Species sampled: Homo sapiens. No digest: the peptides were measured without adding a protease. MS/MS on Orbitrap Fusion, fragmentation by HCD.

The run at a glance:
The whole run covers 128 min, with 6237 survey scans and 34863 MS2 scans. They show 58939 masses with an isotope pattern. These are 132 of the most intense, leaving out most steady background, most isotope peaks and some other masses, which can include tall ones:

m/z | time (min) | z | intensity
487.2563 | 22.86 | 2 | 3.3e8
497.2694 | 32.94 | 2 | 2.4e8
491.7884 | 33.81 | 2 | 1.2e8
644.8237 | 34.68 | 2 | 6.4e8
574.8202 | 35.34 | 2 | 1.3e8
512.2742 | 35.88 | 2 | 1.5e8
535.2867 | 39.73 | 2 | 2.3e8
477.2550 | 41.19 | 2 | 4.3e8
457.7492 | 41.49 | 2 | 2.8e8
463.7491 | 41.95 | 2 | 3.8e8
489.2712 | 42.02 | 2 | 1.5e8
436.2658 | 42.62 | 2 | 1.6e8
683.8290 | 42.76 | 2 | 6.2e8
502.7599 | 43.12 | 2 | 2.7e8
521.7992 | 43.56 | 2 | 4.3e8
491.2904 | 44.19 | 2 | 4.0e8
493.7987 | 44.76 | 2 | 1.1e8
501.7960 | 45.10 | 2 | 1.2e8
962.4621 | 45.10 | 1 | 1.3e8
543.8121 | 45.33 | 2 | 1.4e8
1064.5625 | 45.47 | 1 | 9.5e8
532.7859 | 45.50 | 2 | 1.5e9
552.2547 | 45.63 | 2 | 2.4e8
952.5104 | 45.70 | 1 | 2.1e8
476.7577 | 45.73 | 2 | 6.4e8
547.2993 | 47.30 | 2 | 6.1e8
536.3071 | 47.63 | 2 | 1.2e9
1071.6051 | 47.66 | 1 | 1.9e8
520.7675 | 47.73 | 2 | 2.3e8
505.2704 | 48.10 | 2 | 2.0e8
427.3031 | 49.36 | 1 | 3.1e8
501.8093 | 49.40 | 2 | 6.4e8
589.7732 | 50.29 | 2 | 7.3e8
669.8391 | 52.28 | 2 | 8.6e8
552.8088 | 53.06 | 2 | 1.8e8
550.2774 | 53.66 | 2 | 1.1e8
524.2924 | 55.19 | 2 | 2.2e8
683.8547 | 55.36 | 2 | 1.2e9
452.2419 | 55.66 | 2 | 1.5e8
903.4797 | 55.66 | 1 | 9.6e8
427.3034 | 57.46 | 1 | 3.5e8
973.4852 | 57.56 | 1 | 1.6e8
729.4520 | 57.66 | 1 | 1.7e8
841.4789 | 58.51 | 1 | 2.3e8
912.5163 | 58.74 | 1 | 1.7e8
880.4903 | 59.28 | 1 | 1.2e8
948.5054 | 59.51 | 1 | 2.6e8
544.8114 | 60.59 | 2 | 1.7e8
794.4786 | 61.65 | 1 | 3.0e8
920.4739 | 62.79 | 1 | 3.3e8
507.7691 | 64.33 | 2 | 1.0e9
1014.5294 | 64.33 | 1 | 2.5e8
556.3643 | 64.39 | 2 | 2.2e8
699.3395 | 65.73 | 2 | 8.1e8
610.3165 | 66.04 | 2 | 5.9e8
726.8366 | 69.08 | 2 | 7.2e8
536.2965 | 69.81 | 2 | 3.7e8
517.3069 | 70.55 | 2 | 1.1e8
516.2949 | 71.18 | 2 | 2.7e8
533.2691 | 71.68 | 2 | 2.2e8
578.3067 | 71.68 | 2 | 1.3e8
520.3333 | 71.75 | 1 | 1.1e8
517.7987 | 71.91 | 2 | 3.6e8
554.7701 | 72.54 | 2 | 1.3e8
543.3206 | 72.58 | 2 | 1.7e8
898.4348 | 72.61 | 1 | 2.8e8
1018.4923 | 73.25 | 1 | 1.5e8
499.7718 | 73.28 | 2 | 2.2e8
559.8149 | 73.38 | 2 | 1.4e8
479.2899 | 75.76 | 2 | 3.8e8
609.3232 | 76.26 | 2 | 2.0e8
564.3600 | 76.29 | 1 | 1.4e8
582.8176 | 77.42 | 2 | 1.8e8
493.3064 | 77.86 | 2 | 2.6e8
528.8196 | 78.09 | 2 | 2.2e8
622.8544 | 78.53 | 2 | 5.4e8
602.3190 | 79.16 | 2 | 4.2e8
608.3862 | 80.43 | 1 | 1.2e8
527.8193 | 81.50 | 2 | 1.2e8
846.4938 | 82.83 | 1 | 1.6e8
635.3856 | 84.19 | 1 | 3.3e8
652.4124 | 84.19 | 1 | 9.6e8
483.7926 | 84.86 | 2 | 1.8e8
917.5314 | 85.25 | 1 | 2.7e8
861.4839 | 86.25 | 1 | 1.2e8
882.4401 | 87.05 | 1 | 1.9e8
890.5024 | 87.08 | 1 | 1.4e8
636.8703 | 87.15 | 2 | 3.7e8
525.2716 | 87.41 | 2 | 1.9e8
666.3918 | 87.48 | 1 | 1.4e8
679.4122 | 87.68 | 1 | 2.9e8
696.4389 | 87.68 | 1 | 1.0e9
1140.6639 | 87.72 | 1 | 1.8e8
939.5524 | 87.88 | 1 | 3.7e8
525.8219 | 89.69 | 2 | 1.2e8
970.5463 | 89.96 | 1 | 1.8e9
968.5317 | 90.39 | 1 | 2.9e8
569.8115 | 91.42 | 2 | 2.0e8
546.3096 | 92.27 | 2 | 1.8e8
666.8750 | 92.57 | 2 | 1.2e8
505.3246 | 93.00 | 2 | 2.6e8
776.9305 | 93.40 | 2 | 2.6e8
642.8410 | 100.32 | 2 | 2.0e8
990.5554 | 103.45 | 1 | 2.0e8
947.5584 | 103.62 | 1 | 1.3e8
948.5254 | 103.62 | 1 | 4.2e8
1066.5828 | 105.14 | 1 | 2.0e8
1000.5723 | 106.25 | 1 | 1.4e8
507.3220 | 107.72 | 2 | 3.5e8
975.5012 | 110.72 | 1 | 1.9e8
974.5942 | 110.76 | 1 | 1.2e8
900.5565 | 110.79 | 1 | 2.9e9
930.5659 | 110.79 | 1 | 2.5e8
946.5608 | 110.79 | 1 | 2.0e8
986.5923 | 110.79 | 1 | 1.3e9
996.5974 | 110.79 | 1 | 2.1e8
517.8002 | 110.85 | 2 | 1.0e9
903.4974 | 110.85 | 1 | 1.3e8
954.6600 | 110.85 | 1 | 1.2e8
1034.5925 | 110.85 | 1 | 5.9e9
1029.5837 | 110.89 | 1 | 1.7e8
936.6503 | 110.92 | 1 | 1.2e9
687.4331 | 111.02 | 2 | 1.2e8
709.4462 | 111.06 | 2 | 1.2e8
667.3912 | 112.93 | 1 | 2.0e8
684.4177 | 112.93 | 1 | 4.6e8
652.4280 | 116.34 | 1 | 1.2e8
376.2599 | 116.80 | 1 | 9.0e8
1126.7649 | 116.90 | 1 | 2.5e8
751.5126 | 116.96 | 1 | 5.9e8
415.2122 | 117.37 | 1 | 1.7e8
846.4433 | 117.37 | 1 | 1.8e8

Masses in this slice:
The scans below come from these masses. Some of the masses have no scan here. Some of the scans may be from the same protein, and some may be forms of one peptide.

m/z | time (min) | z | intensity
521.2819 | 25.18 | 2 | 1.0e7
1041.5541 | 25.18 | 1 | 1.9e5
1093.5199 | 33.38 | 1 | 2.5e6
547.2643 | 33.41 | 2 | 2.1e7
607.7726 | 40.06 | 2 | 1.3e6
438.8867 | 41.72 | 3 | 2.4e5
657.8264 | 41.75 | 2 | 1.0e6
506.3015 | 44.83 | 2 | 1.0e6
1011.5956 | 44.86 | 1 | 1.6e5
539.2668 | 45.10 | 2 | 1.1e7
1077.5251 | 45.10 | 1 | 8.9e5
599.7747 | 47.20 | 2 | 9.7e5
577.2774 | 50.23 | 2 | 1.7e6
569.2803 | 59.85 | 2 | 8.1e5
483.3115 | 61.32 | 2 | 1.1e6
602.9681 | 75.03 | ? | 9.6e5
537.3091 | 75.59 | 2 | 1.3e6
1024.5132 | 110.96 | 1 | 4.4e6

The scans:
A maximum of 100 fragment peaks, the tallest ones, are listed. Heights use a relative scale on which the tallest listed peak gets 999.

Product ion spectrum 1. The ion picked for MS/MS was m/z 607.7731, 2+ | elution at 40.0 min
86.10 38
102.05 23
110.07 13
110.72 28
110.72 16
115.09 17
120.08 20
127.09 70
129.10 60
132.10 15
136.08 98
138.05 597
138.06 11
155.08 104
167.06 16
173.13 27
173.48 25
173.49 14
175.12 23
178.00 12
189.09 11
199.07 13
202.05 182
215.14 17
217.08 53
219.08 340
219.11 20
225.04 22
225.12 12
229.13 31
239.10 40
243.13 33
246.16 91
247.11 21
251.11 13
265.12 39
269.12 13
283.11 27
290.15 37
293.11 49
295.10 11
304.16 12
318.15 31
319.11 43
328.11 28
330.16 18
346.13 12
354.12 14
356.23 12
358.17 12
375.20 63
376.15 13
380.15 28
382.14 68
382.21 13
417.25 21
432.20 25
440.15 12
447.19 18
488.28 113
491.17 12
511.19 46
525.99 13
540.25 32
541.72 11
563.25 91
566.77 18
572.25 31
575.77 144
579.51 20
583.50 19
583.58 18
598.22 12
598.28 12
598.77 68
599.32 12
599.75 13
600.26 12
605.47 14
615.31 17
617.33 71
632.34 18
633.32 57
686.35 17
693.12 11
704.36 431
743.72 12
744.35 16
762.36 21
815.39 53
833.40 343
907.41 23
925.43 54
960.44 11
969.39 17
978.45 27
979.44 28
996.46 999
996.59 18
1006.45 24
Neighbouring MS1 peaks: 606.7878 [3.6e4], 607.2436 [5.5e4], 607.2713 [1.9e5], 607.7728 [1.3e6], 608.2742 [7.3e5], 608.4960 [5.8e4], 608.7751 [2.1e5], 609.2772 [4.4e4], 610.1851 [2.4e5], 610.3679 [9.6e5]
Peak assignments: 246.16 -> y2 +RA | 375.20 -> y3 +E | 488.28 -> y4 +L | 617.33 -> y5 +E | 704.36 -> y6 +S | 833.40 -> y7 +E | 996.46 -> y8 +Y | 572.25 -> y9 2+ +M(+15.99) | 219.08 -> b2 +AM(+15.99) | 382.14 -> b3 +Y | 511.19 -> b4 +E | 598.22 -> b5 +S | 969.39 -> b8 +ELE | 563.25 -> b9 2+ +R | 229.13 -> y2-NH3 | 358.17 -> y3-NH3 | 599.32 -> y5-H2O | 686.35 -> y6-H2O | 815.39 -> y7-H2O | 978.45 -> y8-H2O | 979.44 -> y8-NH3 | 540.25 -> y9-CH4SO 2+ | 155.08 -> b2-CH4SO | 318.15 -> b3-CH4SO | 447.19 -> b4-CH4SO | 575.77 -> precursor-CH4SO 2+ | 598.77 -> precursor-H2O 2+ | 189.09 -> internal-ES-CO | 199.07 -> internal-ES-H2O | 215.14 -> internal-EL-CO | 217.08 -> internal-ES | 225.12 -> internal-EL-H2O | 243.13 -> internal-EL | 265.12 -> internal-YE-CO | 293.11 -> internal-YE | 328.11 -> internal-ESE-H2O | 330.16 -> internal-SEL | 346.13 -> internal-ESE | 380.15 -> internal-YES | 440.15 -> internal-M(+15.99)YE | 86.10 -> imm(L/I) | 102.05 -> imm(E) | 136.08 -> imm(Y)
Leading candidate: AM(+15.99)YESELERA (99%)
Source protein: Kinesin-like protein KIFC3 (KIFC3, Q9BVG8)

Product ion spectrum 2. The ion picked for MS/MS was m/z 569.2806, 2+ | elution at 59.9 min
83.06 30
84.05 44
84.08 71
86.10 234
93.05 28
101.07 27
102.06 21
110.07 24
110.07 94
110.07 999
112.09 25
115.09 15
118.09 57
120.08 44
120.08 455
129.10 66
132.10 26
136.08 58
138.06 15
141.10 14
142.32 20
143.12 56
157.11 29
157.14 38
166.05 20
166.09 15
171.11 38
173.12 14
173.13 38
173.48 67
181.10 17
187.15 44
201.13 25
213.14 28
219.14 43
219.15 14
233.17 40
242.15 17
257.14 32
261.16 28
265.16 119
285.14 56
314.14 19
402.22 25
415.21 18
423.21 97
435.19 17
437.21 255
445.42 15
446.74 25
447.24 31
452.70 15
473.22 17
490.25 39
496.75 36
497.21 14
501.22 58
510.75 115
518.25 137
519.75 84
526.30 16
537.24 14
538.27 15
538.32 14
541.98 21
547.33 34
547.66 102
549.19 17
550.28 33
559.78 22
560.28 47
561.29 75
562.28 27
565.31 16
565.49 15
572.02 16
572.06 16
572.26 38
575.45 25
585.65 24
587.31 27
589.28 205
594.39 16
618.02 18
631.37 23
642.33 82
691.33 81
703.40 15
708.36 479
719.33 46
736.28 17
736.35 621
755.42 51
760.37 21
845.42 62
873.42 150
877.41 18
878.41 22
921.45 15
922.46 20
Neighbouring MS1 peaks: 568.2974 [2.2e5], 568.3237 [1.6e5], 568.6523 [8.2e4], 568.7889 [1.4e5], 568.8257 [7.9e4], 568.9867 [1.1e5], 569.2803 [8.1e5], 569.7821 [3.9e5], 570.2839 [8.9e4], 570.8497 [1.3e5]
Peak assignments: 118.09 -> y1 +V | 265.16 -> y2 +F | 402.22 -> y3 +H | 518.25 -> b4 | 589.28 -> b5 +A | 736.35 -> b6 +F | 873.42 -> b7 +H | 437.21 -> b7 2+ | 510.75 -> b8 2+ +F | 501.22 -> b4-NH3 | 572.26 -> b5-NH3 | 719.33 -> b6-NH3 | 490.25 -> a4 | 561.29 -> a5 | 708.36 -> a6 | 845.42 -> a7 | 560.28 -> precursor-H2O 2+ | 257.14 -> internal-FH-CO | 285.14 -> internal-FH | 84.05 -> imm(E-H2O) | 102.06 -> imm(E) | 110.07 -> imm(H) | 112.09 -> imm(R-NH3) | 120.08 -> imm(F)
Leading candidate: RTMEAFHFV (99%)
Source protein: Ubiquitin carboxyl-terminal hydrolase BAP1 (BAP1, Q92560)

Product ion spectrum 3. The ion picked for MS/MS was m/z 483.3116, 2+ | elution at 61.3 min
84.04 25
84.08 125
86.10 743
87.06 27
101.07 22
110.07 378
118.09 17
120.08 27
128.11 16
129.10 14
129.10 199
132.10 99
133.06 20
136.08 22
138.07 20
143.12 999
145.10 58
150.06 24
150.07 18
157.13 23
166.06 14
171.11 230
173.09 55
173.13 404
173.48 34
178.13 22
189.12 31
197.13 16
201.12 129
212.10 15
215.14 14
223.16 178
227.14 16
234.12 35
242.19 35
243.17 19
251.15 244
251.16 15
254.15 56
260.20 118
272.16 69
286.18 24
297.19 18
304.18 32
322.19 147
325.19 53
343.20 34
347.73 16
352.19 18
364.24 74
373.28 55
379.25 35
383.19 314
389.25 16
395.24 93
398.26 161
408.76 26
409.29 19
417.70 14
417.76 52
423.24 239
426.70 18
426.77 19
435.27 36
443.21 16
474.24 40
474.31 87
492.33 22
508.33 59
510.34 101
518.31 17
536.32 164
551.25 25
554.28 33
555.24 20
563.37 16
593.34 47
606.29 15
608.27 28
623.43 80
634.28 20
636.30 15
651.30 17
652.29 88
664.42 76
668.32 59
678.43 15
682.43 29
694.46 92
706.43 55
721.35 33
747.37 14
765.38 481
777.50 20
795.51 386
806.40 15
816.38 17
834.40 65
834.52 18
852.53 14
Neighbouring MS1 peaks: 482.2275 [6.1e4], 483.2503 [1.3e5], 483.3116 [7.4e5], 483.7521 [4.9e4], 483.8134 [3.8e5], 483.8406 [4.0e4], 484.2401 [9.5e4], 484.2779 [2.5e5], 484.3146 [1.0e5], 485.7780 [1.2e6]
Peak assignments: 132.10 -> y1 +L | 260.20 -> y2 +K | 373.28 -> y3 +I | 510.34 -> y4 +H | 623.43 -> y5 +L | 694.46 -> y6 +A | 347.73 -> y6 2+ | 795.51 -> y7 +T | 398.26 -> y7 2+ | 171.11 -> b2 +GI | 272.16 -> b3 +T | 343.20 -> b4 +A | 593.34 -> b6 +LH | 706.43 -> b7 +I | 834.52 -> b8 +K | 417.76 -> b8 2+ | 242.19 -> y2-H2O | 243.17 -> y2-NH3 | 492.33 -> y4-H2O | 777.50 -> y7-H2O | 389.25 -> y7-H2O 2+ | 254.15 -> b3-H2O | 325.19 -> b4-H2O | 408.76 -> b8-H2O 2+ | 143.12 -> a2 | 474.31 -> precursor-H2O 2+ | 145.10 -> internal-TA-CO | 173.09 -> internal-TA | 197.13 -> internal-IT-H2O | 215.14 -> internal-IT | 223.16 -> internal-LH-CO | 251.15 -> internal-LH | 286.18 -> internal-ITA | 322.19 -> internal-ALH | 364.24 -> internal-LHI | 379.25 -> internal-HIK | 423.24 -> internal-TALH | 435.27 -> internal-ALHI | 84.08 -> imm(K-NH3) | 86.10 -> imm(L/I) | 110.07 -> imm(H)
Leading candidate: GITALHIKL (99%)
Source protein: Small ribosomal subunit protein uS11 (RPS14, P62263)

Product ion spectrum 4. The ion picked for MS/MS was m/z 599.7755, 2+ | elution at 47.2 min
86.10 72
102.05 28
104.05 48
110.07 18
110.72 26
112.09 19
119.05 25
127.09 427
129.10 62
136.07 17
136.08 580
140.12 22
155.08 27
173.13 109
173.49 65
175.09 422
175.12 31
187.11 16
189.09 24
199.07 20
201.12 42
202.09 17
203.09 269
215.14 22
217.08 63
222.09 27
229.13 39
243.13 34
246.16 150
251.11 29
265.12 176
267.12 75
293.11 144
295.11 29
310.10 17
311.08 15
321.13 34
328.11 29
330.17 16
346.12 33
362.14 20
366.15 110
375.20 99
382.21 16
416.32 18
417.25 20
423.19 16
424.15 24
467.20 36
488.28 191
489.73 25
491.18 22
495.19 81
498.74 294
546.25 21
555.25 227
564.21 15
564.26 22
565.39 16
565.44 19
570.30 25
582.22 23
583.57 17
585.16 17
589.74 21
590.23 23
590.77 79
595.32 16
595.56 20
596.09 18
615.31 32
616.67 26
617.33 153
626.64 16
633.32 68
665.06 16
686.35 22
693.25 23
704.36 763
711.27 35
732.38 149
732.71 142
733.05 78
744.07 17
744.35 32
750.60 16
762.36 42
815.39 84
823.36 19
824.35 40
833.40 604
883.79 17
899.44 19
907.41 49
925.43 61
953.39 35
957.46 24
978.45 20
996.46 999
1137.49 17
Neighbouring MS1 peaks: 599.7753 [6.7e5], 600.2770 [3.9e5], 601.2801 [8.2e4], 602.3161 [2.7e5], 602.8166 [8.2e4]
Compared with scan 1, this peptide measures about 16.00 Da lighter. Shared peaks include scan 1's y2, y3, y4, y5, y6, y7 and y8. Moved by the same mass: that scan's b2 to 203.09, b3 to 366.15, b4 to 495.19, b5 to 582.22, b8 to 953.39.
Peak assignments: 246.16 -> y2 +RA | 375.20 -> y3 +E | 488.28 -> y4 +L | 617.33 -> y5 +E | 704.36 -> y6 +S | 833.40 -> y7 +E | 996.46 -> y8 +Y | 498.74 -> y8 2+ | 564.26 -> y9 2+ +M | 203.09 -> b2 +AM | 366.15 -> b3 +Y | 495.19 -> b4 +E | 582.22 -> b5 +S | 711.27 -> b6 +E | 824.35 -> b7 +L | 953.39 -> b8 +E | 555.25 -> b9 2+ +R | 229.13 -> y2-NH3 | 686.35 -> y6-H2O | 815.39 -> y7-H2O | 978.45 -> y8-H2O | 489.73 -> y8-H2O 2+ | 564.21 -> b5-H2O | 693.25 -> b6-H2O | 546.25 -> b9-H2O 2+ | 175.09 -> a2 | 467.20 -> a4 | 590.77 -> precursor-H2O 2+ | 189.09 -> internal-ES-CO | 199.07 -> internal-ES-H2O | 215.14 -> internal-EL-CO | 217.08 -> internal-ES | 243.13 -> internal-EL | 265.12 -> internal-YE-CO | 267.12 -> internal-MY-CO | 293.11 -> internal-YE | 295.11 -> internal-MY | 328.11 -> internal-ESE-H2O | 330.17 -> internal-SEL | 346.12 -> internal-ESE | 424.15 -> internal-MYE | 86.10 -> imm(L/I) | 102.05 -> imm(E) | 104.05 -> imm(M) | 112.09 -> imm(R-NH3) | 136.08 -> imm(Y)
Leading candidate: AMYESELERA (99%)
Source protein: Kinesin-like protein KIFC3 (KIFC3, Q9BVG8)

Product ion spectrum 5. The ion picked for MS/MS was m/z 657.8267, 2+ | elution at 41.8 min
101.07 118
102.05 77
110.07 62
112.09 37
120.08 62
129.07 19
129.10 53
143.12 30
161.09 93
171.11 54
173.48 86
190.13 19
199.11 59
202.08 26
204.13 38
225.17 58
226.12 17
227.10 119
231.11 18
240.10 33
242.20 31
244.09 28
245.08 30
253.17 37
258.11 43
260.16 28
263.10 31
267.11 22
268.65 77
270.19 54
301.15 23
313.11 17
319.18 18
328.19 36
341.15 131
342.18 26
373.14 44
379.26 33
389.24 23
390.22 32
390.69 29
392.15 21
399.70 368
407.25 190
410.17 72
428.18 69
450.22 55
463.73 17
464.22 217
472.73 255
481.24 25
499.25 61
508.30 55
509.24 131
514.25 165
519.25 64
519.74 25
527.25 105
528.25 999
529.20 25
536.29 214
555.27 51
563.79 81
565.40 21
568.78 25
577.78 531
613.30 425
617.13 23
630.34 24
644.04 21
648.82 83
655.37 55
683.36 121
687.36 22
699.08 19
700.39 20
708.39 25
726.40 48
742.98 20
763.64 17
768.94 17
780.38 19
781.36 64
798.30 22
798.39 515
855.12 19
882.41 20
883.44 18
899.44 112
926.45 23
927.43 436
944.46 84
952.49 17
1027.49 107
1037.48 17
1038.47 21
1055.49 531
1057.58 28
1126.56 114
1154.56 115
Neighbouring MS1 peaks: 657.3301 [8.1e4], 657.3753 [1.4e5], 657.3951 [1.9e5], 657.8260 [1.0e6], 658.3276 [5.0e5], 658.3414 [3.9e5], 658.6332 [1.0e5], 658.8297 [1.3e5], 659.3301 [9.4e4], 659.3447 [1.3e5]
Peak assignments: 161.09 -> y2 +AA | 260.16 -> y3 +V | 270.19 -> b2 +RL | 407.25 -> b3 +H | 536.29 -> b4 +E | 683.36 -> b5 +F | 342.18 -> b5 2+ | 798.39 -> b6 +D | 399.70 -> b6 2+ | 927.43 -> b7 +E | 464.22 -> b7 2+ | 1055.49 -> b8 +Q | 528.25 -> b8 2+ | 1154.56 -> b9 +V | 577.78 -> b9 2+ | 613.30 -> b10 2+ +A | 499.25 -> y5-H2O | 253.17 -> b2-NH3 | 389.24 -> b3-H2O | 390.22 -> b3-NH3 | 780.38 -> b6-H2O | 781.36 -> b6-NH3 | 390.69 -> b6-H2O 2+ | 1037.48 -> b8-H2O | 1038.47 -> b8-NH3 | 519.25 -> b8-H2O 2+ | 519.74 -> b8-NH3 2+ | 568.78 -> b9-H2O 2+ | 242.20 -> a2 | 379.26 -> a3 | 508.30 -> a4 | 655.37 -> a5 | 899.44 -> a7 | 1027.49 -> a8 | 1126.56 -> a9 | 648.82 -> precursor-H2O 2+ | 143.12 -> internal-VA-CO | 171.11 -> internal-VA | 240.10 -> internal-EQ-H2O | 245.08 -> internal-DE | 258.11 -> internal-EQ | 263.10 -> internal-FD | 267.11 -> internal-HE | 373.14 -> internal-DEQ | 392.15 -> internal-EFD | 529.20 -> internal-HEFD | 101.07 -> imm(Q) | 102.05 -> imm(E) | 110.07 -> imm(H) | 112.09 -> imm(R-NH3) | 120.08 -> imm(F)
Leading candidate: RLHEFDEQVAA (99%)
Source protein: E3 ubiquitin-protein ligase HERC2 (HERC2, O95714)

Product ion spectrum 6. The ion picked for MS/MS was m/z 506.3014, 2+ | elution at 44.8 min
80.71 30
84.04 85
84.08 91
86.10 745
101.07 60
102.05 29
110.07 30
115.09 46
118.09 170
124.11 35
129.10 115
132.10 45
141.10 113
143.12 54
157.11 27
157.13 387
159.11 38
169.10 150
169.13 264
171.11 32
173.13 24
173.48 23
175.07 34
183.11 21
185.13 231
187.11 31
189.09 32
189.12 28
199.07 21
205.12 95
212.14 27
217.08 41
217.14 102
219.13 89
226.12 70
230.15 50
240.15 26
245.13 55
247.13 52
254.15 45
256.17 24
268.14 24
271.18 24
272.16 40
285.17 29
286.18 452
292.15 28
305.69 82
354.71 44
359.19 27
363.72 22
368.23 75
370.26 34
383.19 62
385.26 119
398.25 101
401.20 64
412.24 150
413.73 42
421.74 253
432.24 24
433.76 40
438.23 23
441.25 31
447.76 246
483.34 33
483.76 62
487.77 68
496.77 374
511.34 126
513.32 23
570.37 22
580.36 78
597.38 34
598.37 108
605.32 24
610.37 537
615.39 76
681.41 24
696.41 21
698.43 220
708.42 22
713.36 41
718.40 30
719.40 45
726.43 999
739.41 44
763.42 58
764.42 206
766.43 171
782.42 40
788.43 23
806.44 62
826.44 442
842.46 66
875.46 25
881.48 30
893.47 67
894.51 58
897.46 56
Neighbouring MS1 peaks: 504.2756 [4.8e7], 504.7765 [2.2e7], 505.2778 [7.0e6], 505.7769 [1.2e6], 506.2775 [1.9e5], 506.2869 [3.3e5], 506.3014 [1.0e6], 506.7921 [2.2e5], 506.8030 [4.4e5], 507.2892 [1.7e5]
Peak assignments: 118.09 -> y1 +V | 189.12 -> y2 +A | 286.18 -> y3 +P | 285.17 -> b2 +RQ | 398.25 -> b3 +I | 511.34 -> b4 +L | 256.17 -> b4 2+ | 598.37 -> b5 +S | 726.43 -> b6 +Q | 363.72 -> b6 2+ | 412.24 -> b7 2+ +P | 894.51 -> b8 +A | 447.76 -> b8 2+ | 171.11 -> y2-H2O | 268.14 -> b2-NH3 | 580.36 -> b5-H2O | 708.42 -> b6-H2O | 354.71 -> b6-H2O 2+ | 370.26 -> a3 | 483.34 -> a4 | 570.37 -> a5 | 698.43 -> a6 | 84.04 -> imm(Q-NH3) | 86.10 -> imm(L/I) | 101.07 -> imm(Q)
Leading candidate: RQILSQPAV (99%)
Source protein: E3 ubiquitin-protein ligase HERC2 (HERC2, O95714) (or a close relative)

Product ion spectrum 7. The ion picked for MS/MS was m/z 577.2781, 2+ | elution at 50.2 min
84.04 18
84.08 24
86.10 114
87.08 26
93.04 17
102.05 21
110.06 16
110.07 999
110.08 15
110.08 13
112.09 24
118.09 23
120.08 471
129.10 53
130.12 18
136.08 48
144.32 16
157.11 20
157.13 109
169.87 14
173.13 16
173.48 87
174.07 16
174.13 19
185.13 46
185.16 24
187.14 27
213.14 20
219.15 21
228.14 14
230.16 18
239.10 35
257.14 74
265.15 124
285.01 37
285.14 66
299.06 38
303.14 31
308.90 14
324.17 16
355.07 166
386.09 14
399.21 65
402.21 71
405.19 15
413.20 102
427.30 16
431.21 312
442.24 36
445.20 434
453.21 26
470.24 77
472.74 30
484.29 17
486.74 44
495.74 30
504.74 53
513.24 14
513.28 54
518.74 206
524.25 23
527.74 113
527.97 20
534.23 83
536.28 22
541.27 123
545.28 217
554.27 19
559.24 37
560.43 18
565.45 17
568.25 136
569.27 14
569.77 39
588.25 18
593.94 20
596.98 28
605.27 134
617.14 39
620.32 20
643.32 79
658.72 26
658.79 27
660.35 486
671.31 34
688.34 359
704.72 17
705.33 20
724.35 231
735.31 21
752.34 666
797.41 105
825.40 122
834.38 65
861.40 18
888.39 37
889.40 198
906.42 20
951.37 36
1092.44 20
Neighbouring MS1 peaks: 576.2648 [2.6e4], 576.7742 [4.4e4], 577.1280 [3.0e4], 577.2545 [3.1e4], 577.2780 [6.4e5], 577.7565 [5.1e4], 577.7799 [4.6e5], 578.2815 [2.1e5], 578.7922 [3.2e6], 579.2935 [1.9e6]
Against scan 2, this peptide measures about 15.99 Da heavier. Recurring here: scan 2's y1, y2 and y3. Shifted by that mass, divided by the ion's charge: that scan's b4 to 534.23, b5 to 605.27, b6 to 752.34, b7 to 889.40, b7 2+ to 445.20.
Peak assignments: 118.09 -> y1 +V | 265.15 -> y2 +F | 402.21 -> y3 +H | 620.32 -> y5 +AF | 405.19 -> b3 +RTM(+15.99) | 534.23 -> b4 +E | 605.27 -> b5 +A | 752.34 -> b6 +F | 889.40 -> b7 +H | 445.20 -> b7 2+ | 518.74 -> b8 2+ +F | 470.24 -> b4-CH4SO | 541.27 -> b5-CH4SO | 588.25 -> b5-NH3 | 688.34 -> b6-CH4SO | 735.31 -> b6-NH3 | 825.40 -> b7-CH4SO | 230.16 -> a2 | 724.35 -> a6 | 861.40 -> a7 | 545.28 -> precursor-CH4SO 2+ | 257.14 -> internal-FH-CO | 285.14 -> internal-FH | 84.04 -> imm(E-H2O) | 102.05 -> imm(E) | 110.07 -> imm(H) | 112.09 -> imm(R-NH3) | 120.08 -> imm(F)
Leading candidate: RTM(+15.99)EAFHFV (99%)
Source protein: Ubiquitin carboxyl-terminal hydrolase BAP1 (BAP1, Q92560)

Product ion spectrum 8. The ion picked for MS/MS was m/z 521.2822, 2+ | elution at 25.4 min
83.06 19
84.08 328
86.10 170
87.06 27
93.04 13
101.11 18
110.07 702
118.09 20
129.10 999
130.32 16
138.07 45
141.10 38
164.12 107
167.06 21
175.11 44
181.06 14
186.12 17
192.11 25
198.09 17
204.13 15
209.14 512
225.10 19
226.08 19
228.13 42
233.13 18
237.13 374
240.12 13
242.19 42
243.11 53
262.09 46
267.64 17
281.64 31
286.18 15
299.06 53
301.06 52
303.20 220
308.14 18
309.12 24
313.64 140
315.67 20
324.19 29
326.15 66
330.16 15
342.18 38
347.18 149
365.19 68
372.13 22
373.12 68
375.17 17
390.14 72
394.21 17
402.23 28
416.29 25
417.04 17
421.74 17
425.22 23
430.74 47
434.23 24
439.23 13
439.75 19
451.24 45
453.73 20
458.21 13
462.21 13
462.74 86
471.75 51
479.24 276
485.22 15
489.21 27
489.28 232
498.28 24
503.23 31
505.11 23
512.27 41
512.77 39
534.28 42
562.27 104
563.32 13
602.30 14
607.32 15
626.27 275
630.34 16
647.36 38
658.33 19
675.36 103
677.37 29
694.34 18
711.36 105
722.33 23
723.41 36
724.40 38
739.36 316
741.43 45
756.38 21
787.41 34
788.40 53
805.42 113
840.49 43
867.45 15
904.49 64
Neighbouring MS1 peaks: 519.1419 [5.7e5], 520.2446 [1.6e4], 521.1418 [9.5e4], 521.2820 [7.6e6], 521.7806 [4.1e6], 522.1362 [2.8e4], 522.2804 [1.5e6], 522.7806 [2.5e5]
Peak assignments: 118.09 -> y1 +V | 175.11 -> y2 +G | 303.20 -> y3 +K | 416.29 -> y4 +I | 563.32 -> y5 +M(+15.99) | 677.37 -> y6 +N | 805.42 -> y7 +Q | 904.49 -> y8 +V | 237.13 -> b2 +HV | 365.19 -> b3 +Q | 479.24 -> b4 +N | 240.12 -> b4 2+ | 626.27 -> b5 +M(+15.99) | 313.64 -> b5 2+ | 739.36 -> b6 +I | 867.45 -> b7 +K | 434.23 -> b7 2+ | 462.74 -> b8 2+ +G | 286.18 -> y3-NH3 | 741.43 -> y7-CH4SO | 788.40 -> y7-NH3 | 840.49 -> y8-CH4SO | 347.18 -> b3-H2O | 462.21 -> b4-NH3 | 562.27 -> b5-CH4SO | 675.36 -> b6-CH4SO | 722.33 -> b6-NH3 | 453.73 -> b8-H2O 2+ | 209.14 -> a2 | 451.24 -> a4 | 711.36 -> a6 | 489.28 -> precursor-CH4SO 2+ | 512.27 -> precursor-H2O 2+ | 512.77 -> precursor-NH3 2+ | 186.12 -> internal-KG | 228.13 -> internal-VQ | 242.19 -> internal-IK | 243.11 -> internal-QN | 262.09 -> internal-NM(+15.99) | 342.18 -> internal-VQN | 375.17 -> internal-NM(+15.99)I | 390.14 -> internal-QNM(+15.99) | 489.21 -> internal-VQNM(+15.99) | 503.23 -> internal-QNM(+15.99)I | 84.08 -> imm(K-NH3) | 86.10 -> imm(L/I) | 87.06 -> imm(N) | 101.11 -> imm(K) | 110.07 -> imm(H)
Leading candidate: HVQNM(+15.99)IKGV (99%)
Source protein: Large ribosomal subunit protein uL6 (RPL9, P32969)

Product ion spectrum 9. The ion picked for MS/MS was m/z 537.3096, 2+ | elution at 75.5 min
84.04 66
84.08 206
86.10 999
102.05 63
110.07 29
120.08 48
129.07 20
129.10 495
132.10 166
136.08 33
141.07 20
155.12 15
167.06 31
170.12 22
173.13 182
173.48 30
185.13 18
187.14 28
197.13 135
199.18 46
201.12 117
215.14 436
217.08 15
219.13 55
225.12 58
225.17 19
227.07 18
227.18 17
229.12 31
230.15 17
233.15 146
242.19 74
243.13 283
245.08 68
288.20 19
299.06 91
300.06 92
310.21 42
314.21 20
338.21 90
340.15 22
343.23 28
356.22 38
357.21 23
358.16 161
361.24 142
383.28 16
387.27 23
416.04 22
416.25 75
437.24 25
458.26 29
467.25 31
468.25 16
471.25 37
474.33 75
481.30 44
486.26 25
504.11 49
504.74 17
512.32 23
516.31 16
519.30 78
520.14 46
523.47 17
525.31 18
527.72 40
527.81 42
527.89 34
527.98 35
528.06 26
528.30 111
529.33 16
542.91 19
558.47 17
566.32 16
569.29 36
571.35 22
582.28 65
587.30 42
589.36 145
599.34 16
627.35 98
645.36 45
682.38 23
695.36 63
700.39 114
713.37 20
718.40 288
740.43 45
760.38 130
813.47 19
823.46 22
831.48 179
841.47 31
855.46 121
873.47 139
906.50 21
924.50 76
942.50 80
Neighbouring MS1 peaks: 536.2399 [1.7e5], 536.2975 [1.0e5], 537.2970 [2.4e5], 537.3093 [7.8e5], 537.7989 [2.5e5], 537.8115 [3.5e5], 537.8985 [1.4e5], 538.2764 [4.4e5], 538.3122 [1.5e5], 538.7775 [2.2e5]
Peak assignments: 132.10 -> y1 +L | 233.15 -> y2 +T | 361.24 -> y3 +K | 474.33 -> y4 +L | 589.36 -> y5 +D | 718.40 -> y6 +E | 831.48 -> y7 +I | 416.25 -> y7 2+ | 243.13 -> b2 +EL | 356.22 -> b3 +I | 713.37 -> b6 +EDL | 841.47 -> b7 +K | 343.23 -> y3-H2O | 571.35 -> y5-H2O | 700.39 -> y6-H2O | 813.47 -> y7-H2O | 225.12 -> b2-H2O | 338.21 -> b3-H2O | 467.25 -> b4-H2O | 582.28 -> b5-H2O | 695.36 -> b6-H2O | 823.46 -> b7-H2O | 924.50 -> b8-H2O | 102.05 -> a1 | 215.14 -> a2 | 528.30 -> precursor-H2O 2+ | 199.18 -> internal-LI-CO | 201.12 -> internal-DL-CO | 217.08 -> internal-ED-CO | 227.07 -> internal-ED-H2O | 227.18 -> internal-LI | 229.12 -> internal-DL | 230.15 -> internal-KT | 242.19 -> internal-LK | 245.08 -> internal-ED | 340.15 -> internal-IED-H2O | 357.21 -> internal-DLK | 358.16 -> internal-IED | 458.26 -> internal-DLKT | 471.25 -> internal-LIED | 486.26 -> internal-EDLK | 84.04 -> imm(E-H2O) | 84.08 -> imm(K-NH3) | 86.10 -> imm(L/I)
Leading candidate: ELIEDLKTL (99%)
Source protein: MAX gene-associated protein (MGA, Q8IWI9)

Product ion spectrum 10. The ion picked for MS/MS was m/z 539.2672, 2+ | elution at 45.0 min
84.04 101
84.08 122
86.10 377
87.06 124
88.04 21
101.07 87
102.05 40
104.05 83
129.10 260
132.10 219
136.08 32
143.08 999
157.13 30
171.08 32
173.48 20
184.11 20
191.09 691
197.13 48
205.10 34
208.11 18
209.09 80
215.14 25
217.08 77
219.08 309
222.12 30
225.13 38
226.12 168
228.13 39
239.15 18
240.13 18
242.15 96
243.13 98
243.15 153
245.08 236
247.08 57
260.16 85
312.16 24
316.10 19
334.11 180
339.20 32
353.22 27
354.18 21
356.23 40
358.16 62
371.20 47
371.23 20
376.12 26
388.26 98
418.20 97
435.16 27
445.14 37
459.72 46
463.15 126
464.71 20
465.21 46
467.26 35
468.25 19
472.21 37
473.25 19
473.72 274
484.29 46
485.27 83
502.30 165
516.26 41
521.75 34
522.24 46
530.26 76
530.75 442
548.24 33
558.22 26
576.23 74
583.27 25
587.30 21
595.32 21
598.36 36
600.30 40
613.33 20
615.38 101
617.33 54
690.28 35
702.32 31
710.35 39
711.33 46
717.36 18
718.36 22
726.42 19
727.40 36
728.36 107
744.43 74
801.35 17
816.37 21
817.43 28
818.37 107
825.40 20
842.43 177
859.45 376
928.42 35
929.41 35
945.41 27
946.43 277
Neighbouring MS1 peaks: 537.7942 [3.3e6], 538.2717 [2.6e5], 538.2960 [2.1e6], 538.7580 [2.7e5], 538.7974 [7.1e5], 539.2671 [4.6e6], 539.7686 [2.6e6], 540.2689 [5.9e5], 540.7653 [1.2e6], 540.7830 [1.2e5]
Peak assignments: 132.10 -> y1 +L | 260.16 -> y2 +Q | 388.26 -> y3 +K | 502.30 -> y4 +N | 615.38 -> y5 +I | 744.43 -> y6 +E | 859.45 -> y7 +D | 219.08 -> b2 +SM | 334.11 -> b3 +D | 463.15 -> b4 +E | 576.23 -> b5 +I | 690.28 -> b6 +N | 818.37 -> b7 +K | 946.43 -> b8 +Q | 473.72 -> b8 2+ | 242.15 -> y2-H2O | 243.13 -> y2-NH3 | 371.23 -> y3-NH3 | 484.29 -> y4-H2O | 485.27 -> y4-NH3 | 598.36 -> y5-NH3 | 726.42 -> y6-H2O | 727.40 -> y6-NH3 | 842.43 -> y7-NH3 | 316.10 -> b3-H2O | 445.14 -> b4-H2O | 558.22 -> b5-H2O | 801.35 -> b7-NH3 | 928.42 -> b8-H2O | 929.41 -> b8-NH3 | 464.71 -> b8-H2O 2+ | 465.21 -> b8-NH3 2+ | 191.09 -> a2 | 435.16 -> a4 | 548.24 -> a5 | 530.26 -> precursor-H2O 2+ | 530.75 -> precursor-NH3 2+ | 217.08 -> internal-DE-CO | 228.13 -> internal-IN | 243.15 -> internal-NK | 245.08 -> internal-DE | 247.08 -> internal-MD | 356.23 -> internal-INK | 358.16 -> internal-DEI | 371.20 -> internal-NKQ | 376.12 -> internal-MDE | 472.21 -> internal-DEIN | 84.04 -> imm(E-H2O) | 84.08 -> imm(K-NH3) | 86.10 -> imm(L/I) | 87.06 -> imm(N) | 88.04 -> imm(D) | 101.07 -> imm(Q) | 102.05 -> imm(E) | 104.05 -> imm(M)
Leading candidate: SMDEINKQL (99%)
Source protein: Translin-associated protein X (TSNAX, Q99598)

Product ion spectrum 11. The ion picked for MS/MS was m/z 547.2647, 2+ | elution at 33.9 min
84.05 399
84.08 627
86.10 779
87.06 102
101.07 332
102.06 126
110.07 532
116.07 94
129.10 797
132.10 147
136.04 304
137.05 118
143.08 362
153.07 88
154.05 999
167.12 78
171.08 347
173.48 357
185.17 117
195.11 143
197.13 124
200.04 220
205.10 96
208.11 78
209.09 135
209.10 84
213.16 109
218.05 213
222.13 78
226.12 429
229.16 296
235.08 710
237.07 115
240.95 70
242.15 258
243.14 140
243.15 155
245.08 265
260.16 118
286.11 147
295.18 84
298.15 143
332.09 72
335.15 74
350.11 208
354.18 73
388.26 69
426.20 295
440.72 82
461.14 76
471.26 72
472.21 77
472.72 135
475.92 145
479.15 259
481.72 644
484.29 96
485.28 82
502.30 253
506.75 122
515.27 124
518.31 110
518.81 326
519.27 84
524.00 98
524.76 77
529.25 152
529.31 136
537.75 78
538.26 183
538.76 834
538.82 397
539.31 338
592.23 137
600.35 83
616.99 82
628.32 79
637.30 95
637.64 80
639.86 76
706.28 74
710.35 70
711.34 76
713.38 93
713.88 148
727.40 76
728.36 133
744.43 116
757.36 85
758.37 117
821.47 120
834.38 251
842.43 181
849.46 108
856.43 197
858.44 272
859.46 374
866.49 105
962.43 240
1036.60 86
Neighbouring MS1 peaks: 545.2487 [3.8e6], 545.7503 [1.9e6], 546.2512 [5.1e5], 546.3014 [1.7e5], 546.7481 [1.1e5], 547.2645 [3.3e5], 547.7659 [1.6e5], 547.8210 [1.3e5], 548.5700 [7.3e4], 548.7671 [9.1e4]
Compared with scan 10, the neutral mass is about 15.99 Da heavier. Shared peaks include that scan's y1, y2, y3, y4, y6 and y7. Moved by the same mass: that scan's b2 to 235.08, b3 to 350.11, b4 to 479.15, b5 to 592.23, b6 to 706.28.
Peak assignments: 132.10 -> y1 +L | 260.16 -> y2 +Q | 388.26 -> y3 +K | 502.30 -> y4 +N | 744.43 -> y6 +EI | 859.46 -> y7 +D | 235.08 -> b2 +SM(+15.99) | 350.11 -> b3 +D | 479.15 -> b4 +E | 592.23 -> b5 +I | 706.28 -> b6 +N | 834.38 -> b7 +K | 962.43 -> b8 +Q | 481.72 -> b8 2+ | 242.15 -> y2-H2O | 243.14 -> y2-NH3 | 484.29 -> y4-H2O | 485.28 -> y4-NH3 | 727.40 -> y6-NH3 | 842.43 -> y7-NH3 | 171.08 -> b2-CH4SO | 286.11 -> b3-CH4SO | 332.09 -> b3-H2O | 461.14 -> b4-H2O | 472.72 -> b8-H2O 2+ | 515.27 -> precursor-CH4SO 2+ | 538.26 -> precursor-H2O 2+ | 538.76 -> precursor-NH3 2+ | 472.21 -> internal-DEIN | 84.05 -> imm(E-H2O) | 84.08 -> imm(K-NH3) | 86.10 -> imm(L/I) | 87.06 -> imm(N) | 101.07 -> imm(Q) | 102.06 -> imm(E)
Leading candidate: SM(+15.99)DEINKQL (99%)
Source protein: Translin-associated protein X (TSNAX, Q99598)

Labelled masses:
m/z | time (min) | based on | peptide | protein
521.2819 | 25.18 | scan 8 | HVQNM(+15.99)IKGV | RPL9
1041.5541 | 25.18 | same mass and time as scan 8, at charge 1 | HVQNM(+15.99)IKGV | RPL9
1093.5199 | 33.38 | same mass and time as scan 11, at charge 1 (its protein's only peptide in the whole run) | SM(+15.99)DEINKQL | TSNAX (rests on one peptide)
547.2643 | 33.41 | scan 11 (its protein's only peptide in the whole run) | SM(+15.99)DEINKQL | TSNAX (rests on one peptide)
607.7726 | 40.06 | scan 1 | AM(+15.99)YESELERA | KIFC3
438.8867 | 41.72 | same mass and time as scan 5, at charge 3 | RLHEFDEQVAA | HERC2
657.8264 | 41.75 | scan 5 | RLHEFDEQVAA | HERC2
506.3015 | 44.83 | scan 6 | RQILSQPAV | HERC2 (or a close relative)
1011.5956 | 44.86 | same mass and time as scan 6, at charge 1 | RQILSQPAV | HERC2 (or a close relative)
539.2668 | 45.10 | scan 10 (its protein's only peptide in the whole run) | SMDEINKQL | TSNAX (rests on one peptide)
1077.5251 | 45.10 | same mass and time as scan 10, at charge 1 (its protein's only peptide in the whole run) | SMDEINKQL | TSNAX (rests on one peptide)
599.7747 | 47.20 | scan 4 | AMYESELERA | KIFC3
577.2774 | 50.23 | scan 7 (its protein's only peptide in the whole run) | RTM(+15.99)EAFHFV | BAP1 (rests on one peptide)
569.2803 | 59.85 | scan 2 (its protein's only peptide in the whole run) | RTMEAFHFV | BAP1 (rests on one peptide)
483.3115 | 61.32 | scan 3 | GITALHIKL | RPS14
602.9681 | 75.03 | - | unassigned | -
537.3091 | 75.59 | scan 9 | ELIEDLKTL | MGA
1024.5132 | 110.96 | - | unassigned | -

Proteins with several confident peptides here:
- Scans 5 and 6: 2 peptides of E3 ubiquitin-protein ligase HERC2 (HERC2, O95714). These scans cover residues 2340-2348 and 4638-4648 of its 4834 residues. 1 of the peptides could also come from a close relative.